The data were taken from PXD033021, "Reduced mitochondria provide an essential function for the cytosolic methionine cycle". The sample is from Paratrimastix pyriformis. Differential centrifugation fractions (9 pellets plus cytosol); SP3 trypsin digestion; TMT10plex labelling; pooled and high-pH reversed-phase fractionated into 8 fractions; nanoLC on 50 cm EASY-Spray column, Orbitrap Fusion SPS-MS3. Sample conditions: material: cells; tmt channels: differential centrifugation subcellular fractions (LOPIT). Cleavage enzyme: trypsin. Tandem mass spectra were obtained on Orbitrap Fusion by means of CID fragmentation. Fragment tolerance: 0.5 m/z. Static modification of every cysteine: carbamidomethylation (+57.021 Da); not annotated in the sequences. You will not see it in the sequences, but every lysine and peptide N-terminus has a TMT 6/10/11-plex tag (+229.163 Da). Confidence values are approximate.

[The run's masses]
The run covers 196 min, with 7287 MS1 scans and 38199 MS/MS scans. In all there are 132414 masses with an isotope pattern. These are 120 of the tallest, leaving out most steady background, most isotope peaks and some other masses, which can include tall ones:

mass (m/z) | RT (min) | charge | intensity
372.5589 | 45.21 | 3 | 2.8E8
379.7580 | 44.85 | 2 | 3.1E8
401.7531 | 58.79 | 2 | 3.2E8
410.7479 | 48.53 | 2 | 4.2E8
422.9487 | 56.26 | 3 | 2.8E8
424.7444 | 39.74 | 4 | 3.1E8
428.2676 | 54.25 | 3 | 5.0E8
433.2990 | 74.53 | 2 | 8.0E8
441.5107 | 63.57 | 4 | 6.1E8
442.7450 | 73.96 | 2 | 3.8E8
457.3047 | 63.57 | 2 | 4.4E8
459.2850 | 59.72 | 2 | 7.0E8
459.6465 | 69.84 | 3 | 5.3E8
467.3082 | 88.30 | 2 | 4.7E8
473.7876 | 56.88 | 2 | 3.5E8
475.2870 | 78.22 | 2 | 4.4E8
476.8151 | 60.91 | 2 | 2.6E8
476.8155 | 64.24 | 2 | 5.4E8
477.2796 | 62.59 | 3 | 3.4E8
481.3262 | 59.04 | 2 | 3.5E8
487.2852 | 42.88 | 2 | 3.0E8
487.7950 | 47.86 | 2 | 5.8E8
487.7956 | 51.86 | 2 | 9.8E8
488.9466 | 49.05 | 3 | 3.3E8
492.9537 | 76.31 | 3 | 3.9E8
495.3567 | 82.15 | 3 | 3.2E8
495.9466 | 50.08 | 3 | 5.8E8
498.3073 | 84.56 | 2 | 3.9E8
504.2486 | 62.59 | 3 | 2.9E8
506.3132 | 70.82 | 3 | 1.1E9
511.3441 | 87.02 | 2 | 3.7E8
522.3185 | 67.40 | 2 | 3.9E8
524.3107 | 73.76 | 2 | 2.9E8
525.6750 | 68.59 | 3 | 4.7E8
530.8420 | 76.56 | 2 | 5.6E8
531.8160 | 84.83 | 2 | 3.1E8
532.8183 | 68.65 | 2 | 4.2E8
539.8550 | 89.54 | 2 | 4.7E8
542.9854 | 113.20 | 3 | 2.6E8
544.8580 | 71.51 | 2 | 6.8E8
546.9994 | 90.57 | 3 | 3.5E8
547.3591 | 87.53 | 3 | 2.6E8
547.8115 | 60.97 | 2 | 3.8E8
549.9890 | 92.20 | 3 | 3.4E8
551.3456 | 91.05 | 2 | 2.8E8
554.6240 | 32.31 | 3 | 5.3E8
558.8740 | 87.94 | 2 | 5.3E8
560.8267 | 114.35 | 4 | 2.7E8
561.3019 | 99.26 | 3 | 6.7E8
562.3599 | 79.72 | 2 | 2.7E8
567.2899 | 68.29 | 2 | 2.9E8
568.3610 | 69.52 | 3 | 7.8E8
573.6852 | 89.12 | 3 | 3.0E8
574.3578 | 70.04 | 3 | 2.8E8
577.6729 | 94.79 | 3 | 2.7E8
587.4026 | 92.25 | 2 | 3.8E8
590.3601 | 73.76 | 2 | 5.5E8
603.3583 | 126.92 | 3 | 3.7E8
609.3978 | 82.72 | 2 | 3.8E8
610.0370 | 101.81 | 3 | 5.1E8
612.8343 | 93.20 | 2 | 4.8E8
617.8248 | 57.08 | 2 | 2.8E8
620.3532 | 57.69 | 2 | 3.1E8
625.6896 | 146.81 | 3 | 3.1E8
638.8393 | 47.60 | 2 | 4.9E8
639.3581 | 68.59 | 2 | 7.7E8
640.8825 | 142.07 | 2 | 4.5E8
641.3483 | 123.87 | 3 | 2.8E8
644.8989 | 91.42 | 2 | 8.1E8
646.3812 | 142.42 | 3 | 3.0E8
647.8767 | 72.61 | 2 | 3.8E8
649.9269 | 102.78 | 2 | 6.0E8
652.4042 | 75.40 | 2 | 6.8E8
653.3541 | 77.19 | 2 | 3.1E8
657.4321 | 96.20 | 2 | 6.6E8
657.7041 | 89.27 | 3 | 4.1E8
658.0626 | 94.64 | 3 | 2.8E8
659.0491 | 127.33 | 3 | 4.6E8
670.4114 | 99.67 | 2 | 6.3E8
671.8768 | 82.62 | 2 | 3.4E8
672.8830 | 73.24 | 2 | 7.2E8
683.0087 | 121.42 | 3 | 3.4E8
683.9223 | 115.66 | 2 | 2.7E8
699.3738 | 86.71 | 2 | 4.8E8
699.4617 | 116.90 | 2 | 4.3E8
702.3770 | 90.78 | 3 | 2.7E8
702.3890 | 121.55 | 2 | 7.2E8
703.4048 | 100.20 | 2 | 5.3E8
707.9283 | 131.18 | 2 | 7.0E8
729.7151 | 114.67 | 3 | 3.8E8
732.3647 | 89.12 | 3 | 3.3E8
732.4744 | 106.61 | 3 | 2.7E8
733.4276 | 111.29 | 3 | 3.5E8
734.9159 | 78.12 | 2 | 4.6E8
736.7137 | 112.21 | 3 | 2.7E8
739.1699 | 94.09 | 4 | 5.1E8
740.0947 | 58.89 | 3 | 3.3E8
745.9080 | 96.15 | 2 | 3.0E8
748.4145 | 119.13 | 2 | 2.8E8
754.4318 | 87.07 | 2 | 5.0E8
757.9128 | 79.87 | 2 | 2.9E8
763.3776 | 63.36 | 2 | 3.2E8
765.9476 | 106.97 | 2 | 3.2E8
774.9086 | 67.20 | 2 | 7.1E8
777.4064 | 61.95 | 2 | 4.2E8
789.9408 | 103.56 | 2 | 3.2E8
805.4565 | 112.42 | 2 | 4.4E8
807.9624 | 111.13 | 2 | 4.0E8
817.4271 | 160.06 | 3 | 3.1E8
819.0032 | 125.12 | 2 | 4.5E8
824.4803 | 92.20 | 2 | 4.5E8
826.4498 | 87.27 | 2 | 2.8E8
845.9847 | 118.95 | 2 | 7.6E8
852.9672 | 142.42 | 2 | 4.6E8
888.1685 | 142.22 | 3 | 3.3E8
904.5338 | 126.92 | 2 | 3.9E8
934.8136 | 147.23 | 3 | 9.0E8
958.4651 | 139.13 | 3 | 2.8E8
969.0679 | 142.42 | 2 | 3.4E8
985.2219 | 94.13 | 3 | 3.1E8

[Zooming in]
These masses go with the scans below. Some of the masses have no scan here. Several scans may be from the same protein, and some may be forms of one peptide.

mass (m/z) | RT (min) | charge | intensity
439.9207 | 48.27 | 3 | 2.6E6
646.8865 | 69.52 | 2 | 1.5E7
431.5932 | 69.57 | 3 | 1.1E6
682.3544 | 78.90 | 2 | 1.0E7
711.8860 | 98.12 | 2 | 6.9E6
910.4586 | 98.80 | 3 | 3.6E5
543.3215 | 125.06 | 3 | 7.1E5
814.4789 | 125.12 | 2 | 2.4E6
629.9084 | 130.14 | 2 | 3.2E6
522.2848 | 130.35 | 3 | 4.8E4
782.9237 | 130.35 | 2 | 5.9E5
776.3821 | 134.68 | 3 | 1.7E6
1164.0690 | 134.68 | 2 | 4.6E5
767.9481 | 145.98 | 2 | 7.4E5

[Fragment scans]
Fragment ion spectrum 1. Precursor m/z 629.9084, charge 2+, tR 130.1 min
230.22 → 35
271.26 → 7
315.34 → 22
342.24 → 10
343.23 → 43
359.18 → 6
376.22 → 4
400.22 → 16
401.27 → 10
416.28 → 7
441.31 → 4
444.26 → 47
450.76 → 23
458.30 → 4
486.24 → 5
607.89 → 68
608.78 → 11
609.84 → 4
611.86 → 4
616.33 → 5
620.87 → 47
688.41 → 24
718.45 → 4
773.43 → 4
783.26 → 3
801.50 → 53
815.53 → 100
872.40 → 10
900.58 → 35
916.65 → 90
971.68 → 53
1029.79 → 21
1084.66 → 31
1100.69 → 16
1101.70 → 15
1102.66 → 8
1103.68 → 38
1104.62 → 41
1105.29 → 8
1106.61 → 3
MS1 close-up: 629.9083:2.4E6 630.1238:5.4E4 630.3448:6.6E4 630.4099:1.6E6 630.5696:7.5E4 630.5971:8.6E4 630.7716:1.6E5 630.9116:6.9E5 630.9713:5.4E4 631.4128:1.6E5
Shortlist:
* LTPFLVAIR, 99%
Source protein: RING-type domain-containing protein (PAPYR_2627, A0ABQ8UUW8)
Fragment ions: 359.18 -> y3 +AIR, 458.30 -> y4 +V, 718.45 -> y6 +FL, 815.53 -> y7 +P, 916.65 -> y8 +T, 343.23 -> b1 +L, 444.26 -> b2 +T, 688.41 -> b4 +PF, 801.50 -> b5 +L, 900.58 -> b6 +V, 971.68 -> b7 +A, 1084.66 -> b8 +I, 271.26 -> y2-NH3, 342.24 -> y3-NH3, 441.31 -> y4-NH3, 315.34 -> a1, 416.28 -> a2, 773.43 -> a5, 620.87 -> parent-H2O^2+

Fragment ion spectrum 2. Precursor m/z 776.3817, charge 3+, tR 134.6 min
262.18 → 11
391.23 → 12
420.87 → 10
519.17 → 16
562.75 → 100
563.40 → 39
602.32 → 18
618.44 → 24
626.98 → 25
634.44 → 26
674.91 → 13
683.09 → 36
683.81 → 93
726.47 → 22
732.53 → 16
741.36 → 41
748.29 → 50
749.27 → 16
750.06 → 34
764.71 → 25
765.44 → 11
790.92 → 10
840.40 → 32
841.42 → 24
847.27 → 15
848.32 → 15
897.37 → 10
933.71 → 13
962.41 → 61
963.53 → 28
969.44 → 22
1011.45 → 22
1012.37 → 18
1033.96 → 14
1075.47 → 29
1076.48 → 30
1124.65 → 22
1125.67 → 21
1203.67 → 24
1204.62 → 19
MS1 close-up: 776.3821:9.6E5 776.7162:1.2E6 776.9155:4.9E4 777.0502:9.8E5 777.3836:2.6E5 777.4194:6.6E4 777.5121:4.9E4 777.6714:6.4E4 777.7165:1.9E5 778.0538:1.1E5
Shortlist:
* FCFGVGNIQLDVNDGAESR, 99%
Source protein: RING-type domain-containing protein (PAPYR_2627, A0ABQ8UUW8)
Fragment ions: 262.18 -> y2 +SR, 391.23 -> y3 +E, 519.17 -> y5 +GA, 748.29 -> y7 +ND, 962.41 -> y9 +DV, 1075.47 -> y10 +L, 1203.67 -> y11 +Q, 602.32 -> y11^2+, 741.36 -> b4, 840.40 -> b5 +V, 420.87 -> b5^2+, 897.37 -> b6 +G, 1011.45 -> b7 +N, 1124.65 -> b8 +I, 562.75 -> b8^2+, 626.98 -> b9^2+ +Q, 683.81 -> b10^2+ +L, 933.71 -> b15^2+, 969.44 -> b16^2+ +A, 1033.96 -> b17^2+ +E, 847.27 -> y8 or b13^2+, 749.27 -> y7 13C, 963.53 -> y9 13C, 1012.37 -> b7 13C, 1204.62 -> y11 13C

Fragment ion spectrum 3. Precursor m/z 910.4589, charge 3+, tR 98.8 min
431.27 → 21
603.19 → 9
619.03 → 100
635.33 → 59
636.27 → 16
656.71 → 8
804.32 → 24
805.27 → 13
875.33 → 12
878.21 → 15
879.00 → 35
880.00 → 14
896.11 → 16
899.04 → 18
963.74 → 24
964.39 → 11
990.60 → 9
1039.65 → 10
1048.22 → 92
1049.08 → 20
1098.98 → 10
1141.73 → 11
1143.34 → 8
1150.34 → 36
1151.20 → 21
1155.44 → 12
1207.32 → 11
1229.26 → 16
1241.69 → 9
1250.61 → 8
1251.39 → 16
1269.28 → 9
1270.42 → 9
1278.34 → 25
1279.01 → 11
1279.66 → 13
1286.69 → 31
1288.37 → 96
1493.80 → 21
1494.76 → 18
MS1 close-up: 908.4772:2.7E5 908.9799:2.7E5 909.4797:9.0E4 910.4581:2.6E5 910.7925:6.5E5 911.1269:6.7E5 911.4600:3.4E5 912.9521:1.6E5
Shortlist:
* SNPFECNTAQDKEDTIFVR, 99%
Source protein: RING-type domain-containing protein (PAPYR_2627, A0ABQ8UUW8)
Fragment ions: 635.33 -> y5, 619.03 -> y8^2+ +KED, 963.74 -> y14^2+, 1150.34 -> y17^2+ +PFE, 1207.32 -> y18^2+ +N, 431.27 -> b2 +SN, 804.32 -> b5 +PFE, 964.39 -> b6 +C, 1250.61 -> b9 +NTA, 1493.80 -> b11 +QD, 990.60 -> b13^2+ +KE, 1048.22 -> b14^2+ +D, 1098.98 -> b15^2+ +T, 1155.44 -> b16^2+ +I, 1278.34 -> b18^2+ +FV, 1269.28 -> b18-H2O^2+, 636.27 -> y5 13C, 805.27 -> b5 13C, 1494.76 -> b11 13C

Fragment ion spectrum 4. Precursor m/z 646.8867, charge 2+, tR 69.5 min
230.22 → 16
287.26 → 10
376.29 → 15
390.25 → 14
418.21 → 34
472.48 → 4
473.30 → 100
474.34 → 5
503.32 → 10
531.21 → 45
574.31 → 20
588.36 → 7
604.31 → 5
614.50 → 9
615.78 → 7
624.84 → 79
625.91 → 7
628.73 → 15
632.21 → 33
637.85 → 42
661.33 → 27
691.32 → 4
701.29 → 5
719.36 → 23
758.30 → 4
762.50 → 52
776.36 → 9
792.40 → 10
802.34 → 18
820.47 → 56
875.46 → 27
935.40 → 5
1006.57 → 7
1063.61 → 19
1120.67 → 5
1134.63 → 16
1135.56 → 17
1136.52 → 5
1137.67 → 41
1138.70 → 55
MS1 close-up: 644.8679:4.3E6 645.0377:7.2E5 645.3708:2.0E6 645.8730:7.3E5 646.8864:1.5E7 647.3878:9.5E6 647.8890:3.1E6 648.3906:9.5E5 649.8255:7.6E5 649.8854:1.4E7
Shortlist:
* GMLTSTPK, 99%
Source protein: RING-type domain-containing protein (PAPYR_2627, A0ABQ8UUW8)
Fragment ions: 376.29 -> y1 +K, 473.30 -> y2 +P, 574.31 -> y3 +T, 661.33 -> y4 +S, 762.50 -> y5 +T, 875.46 -> y6 +L, 1006.57 -> y7 +M, 287.26 -> b1 +G, 418.21 -> b2 +M, 531.21 -> b3 +L, 632.21 -> b4 +T, 719.36 -> b5 +S, 820.47 -> b6 +T, 701.29 -> b5-H2O, 802.34 -> b6-H2O, 390.25 -> a2, 503.32 -> a3, 604.31 -> a4, 691.32 -> a5, 792.40 -> a6, 637.85 -> parent-H2O^2+, 474.34 -> y2 13C

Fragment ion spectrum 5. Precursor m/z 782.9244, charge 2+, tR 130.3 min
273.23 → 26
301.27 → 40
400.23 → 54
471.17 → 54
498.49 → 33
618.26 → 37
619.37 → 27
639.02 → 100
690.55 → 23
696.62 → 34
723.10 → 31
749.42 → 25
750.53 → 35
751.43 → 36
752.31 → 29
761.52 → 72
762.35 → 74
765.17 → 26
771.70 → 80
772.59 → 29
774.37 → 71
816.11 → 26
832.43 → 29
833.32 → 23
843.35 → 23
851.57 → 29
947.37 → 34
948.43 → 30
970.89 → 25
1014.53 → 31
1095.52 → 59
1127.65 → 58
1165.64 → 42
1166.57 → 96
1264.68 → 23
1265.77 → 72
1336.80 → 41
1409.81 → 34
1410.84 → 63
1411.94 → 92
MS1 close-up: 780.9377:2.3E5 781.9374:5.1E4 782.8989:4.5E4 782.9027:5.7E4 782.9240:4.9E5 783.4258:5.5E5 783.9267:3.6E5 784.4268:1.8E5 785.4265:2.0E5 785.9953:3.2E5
Shortlist:
* AVAFMTYLYTR, 99%
Source protein: RING-type domain-containing protein (PAPYR_2627, A0ABQ8UUW8)
Fragment ions: 816.11 -> y6, 947.37 -> y7 +M, 1165.64 -> y9 +AF, 1264.68 -> y10 +V, 301.27 -> b1 +A, 400.23 -> b2 +V, 471.17 -> b3 +A, 618.26 -> b4 +F, 749.42 -> b5 +M, 832.43 -> b6-H2O, 273.23 -> a1

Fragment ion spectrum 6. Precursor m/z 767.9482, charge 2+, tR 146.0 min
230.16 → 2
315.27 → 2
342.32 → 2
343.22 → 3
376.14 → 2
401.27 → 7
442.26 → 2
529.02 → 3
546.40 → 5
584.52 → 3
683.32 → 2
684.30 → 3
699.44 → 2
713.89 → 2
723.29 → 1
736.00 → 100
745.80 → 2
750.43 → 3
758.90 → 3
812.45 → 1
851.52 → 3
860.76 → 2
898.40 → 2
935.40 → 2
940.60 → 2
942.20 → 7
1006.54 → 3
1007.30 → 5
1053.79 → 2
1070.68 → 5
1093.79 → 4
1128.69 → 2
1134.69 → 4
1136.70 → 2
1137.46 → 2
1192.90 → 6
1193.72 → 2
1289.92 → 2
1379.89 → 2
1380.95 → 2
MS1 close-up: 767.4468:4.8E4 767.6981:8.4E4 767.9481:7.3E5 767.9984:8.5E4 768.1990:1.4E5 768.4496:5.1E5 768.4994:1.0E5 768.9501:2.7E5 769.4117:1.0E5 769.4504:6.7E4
Shortlist:
* IM[+15.9949]FLTPADLLR, 90%
Source protein: RING-type domain-containing protein (PAPYR_2627, A0ABQ8UUW8)
Fragment ions: 401.27 -> y3 +LLR, 684.30 -> y6 +PAD, 898.40 -> y8 +LT, 343.22 -> b1 +I, 750.43 -> b4 +M[+15.9949]FL, 851.52 -> b5 +T, 1134.69 -> b8 +PAD, 315.27 -> a1, 758.90 -> parent-H2O^2+

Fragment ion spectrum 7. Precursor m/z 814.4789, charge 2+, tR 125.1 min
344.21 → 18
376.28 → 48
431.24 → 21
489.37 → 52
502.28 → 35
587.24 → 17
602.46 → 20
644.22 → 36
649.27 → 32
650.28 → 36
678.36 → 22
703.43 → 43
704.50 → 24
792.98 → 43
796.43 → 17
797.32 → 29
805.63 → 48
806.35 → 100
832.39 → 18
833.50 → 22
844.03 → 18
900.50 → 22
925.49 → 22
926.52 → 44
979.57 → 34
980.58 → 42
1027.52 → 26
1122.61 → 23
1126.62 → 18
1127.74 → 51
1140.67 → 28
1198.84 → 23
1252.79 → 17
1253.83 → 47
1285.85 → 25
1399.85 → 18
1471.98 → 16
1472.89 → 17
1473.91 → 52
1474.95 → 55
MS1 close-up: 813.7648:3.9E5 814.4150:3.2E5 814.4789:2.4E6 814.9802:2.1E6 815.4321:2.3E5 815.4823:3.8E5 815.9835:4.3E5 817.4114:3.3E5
Shortlist:
* NSAFFETILK, 99%
Source protein: RING-type domain-containing protein (PAPYR_2627, A0ABQ8UUW8)
Fragment ions: 376.28 -> y1 +K, 489.37 -> y2 +L, 602.46 -> y3 +I, 703.43 -> y4 +T, 832.39 -> y5 +E, 979.57 -> y6 +F, 1126.62 -> y7 +F, 344.21 -> b1 +N, 431.24 -> b2 +S, 502.28 -> b3 +A, 649.27 -> b4 +F, 796.43 -> b5 +F, 925.49 -> b6 +E, 1252.79 -> b9 +TIL, 1122.61 -> b8-NH3, 805.63 -> parent-H2O^2+, 806.35 -> parent-NH3^2+, 704.50 -> y4 13C

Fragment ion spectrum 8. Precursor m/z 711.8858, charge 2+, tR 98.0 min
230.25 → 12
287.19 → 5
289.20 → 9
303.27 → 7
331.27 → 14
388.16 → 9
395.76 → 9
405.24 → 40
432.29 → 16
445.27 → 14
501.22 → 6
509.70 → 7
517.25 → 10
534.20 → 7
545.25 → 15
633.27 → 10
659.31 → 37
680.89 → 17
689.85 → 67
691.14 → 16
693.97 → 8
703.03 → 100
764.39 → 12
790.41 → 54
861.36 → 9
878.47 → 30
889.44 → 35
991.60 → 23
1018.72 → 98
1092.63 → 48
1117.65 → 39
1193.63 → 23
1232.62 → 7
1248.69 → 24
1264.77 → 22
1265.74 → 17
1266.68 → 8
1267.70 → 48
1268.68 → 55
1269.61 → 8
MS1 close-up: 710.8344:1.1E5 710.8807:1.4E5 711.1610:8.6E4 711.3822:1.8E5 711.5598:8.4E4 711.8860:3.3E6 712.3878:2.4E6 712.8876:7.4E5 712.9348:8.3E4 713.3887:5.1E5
Shortlist:
* TTLNMVEVMR, 99%
Source protein: RING-type domain-containing protein (PAPYR_2627, A0ABQ8UUW8)
Fragment ions: 405.24 -> y3 +VMR, 534.20 -> y4 +E, 633.27 -> y5 +V, 764.39 -> y6 +M, 878.47 -> y7 +N, 991.60 -> y8 +L, 1092.63 -> y9 +T, 331.27 -> b1 +T, 432.29 -> b2 +T, 545.25 -> b3 +L, 659.31 -> b4 +N, 790.41 -> b5 +M, 889.44 -> b6 +V, 1018.72 -> b7 +E, 1117.65 -> b8 +V, 1248.69 -> b9 +M, 289.20 -> y2-NH3, 388.16 -> y3-NH3, 861.36 -> y7-NH3, 303.27 -> a1, 517.25 -> y4-NH3 or a3, 703.03 -> parent-H2O^2+

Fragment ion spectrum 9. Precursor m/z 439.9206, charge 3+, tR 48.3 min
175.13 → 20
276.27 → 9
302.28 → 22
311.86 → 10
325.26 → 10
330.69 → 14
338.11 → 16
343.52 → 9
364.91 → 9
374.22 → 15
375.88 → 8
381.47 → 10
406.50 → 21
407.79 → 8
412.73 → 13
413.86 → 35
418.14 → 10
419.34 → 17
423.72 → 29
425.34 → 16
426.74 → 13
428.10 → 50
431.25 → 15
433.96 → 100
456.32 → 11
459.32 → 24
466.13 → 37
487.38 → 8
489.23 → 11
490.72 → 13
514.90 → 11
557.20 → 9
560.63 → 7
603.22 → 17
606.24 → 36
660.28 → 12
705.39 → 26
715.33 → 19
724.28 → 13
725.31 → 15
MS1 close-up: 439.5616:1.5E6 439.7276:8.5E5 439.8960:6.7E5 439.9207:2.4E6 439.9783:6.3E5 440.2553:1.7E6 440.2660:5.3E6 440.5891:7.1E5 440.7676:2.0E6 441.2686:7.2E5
Shortlist:
* LITTGHQYR, 99%
Source protein: RING-type domain-containing protein (PAPYR_2627, A0ABQ8UUW8)
Fragment ions: 175.13 -> y1 +R, 338.11 -> y2 +Y, 466.13 -> y3 +Q, 603.22 -> y4 +H, 302.28 -> y4^2+, 660.28 -> y5 +G, 330.69 -> y5^2+, 381.47 -> y6^2+ +T, 456.32 -> b2 +LI, 715.33 -> b5 +TTG, 426.74 -> b6^2+ +H, 490.72 -> b7^2+ +Q, 433.96 -> parent-H2O^3+

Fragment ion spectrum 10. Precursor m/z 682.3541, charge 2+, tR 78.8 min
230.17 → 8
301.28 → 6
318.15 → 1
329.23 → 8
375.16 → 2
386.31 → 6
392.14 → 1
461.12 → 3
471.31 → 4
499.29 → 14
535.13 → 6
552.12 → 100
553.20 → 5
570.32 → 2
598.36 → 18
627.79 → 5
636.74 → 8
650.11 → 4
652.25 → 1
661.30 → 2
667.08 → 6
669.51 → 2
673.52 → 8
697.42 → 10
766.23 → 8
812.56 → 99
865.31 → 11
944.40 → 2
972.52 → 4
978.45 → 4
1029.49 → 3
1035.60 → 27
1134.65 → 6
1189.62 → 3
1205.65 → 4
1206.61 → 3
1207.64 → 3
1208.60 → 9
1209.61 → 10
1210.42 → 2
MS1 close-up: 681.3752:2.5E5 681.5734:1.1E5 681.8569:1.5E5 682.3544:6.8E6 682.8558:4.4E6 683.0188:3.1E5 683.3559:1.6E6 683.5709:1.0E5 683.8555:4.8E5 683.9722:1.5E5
Shortlist:
* VGLVVDCGCR, 99%
Source protein: RING-type domain-containing protein (PAPYR_2627, A0ABQ8UUW8)
Fragment ions: 392.14 -> y3 +GCR, 552.12 -> y4 +C, 667.08 -> y5 +D, 766.23 -> y6 +V, 865.31 -> y7 +V, 978.45 -> y8 +L, 1035.60 -> y9 +G, 329.23 -> b1 +V, 386.31 -> b2 +G, 499.29 -> b3 +L, 598.36 -> b4 +V, 697.42 -> b5 +V, 812.56 -> b6 +D, 972.52 -> b7 +C, 1029.49 -> b8 +G, 1189.62 -> b9 +C, 535.13 -> y4-NH3, 650.11 -> y5-NH3, 301.28 -> a1, 471.31 -> a3, 570.32 -> a4, 673.52 -> parent-H2O^2+, 553.20 -> y4 13C

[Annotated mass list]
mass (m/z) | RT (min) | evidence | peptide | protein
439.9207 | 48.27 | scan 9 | LITTGHQYR | RING-type domain-containing protein (A0ABQ8UUW8)
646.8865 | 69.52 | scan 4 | GMLTSTPK | RING-type domain-containing protein (A0ABQ8UUW8)
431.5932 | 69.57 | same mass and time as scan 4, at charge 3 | GMLTSTPK | RING-type domain-containing protein (A0ABQ8UUW8)
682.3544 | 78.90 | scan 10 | VGLVVDCGCR | RING-type domain-containing protein (A0ABQ8UUW8)
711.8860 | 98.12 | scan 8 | TTLNMVEVMR | RING-type domain-containing protein (A0ABQ8UUW8)
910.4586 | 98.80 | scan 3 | SNPFECNTAQDKEDTIFVR | RING-type domain-containing protein (A0ABQ8UUW8)
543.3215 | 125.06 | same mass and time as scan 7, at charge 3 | NSAFFETILK | RING-type domain-containing protein (A0ABQ8UUW8)
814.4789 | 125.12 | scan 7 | NSAFFETILK | RING-type domain-containing protein (A0ABQ8UUW8)
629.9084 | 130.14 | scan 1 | LTPFLVAIR | RING-type domain-containing protein (A0ABQ8UUW8)
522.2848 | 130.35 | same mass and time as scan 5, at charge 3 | AVAFMTYLYTR | RING-type domain-containing protein (A0ABQ8UUW8)
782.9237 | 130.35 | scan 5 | AVAFMTYLYTR | RING-type domain-containing protein (A0ABQ8UUW8)
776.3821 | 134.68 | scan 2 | FCFGVGNIQLDVNDGAESR | RING-type domain-containing protein (A0ABQ8UUW8)
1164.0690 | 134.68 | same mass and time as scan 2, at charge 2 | FCFGVGNIQLDVNDGAESR | RING-type domain-containing protein (A0ABQ8UUW8)
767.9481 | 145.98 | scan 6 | IM[+15.9949]FLTPADLLR | RING-type domain-containing protein (A0ABQ8UUW8)

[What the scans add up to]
- Scans 1, 2, 3, 4, 5, 6, 7, 8, 9 and 10: 10 peptides of RING-type domain-containing protein (PAPYR_2627, A0ABQ8UUW8). These scans cover residues 41-50, 153-171, 360-370, 605-614, 642-649, 731-741, 958-967, 990-998 and 1038-1065 of its 2011 residues.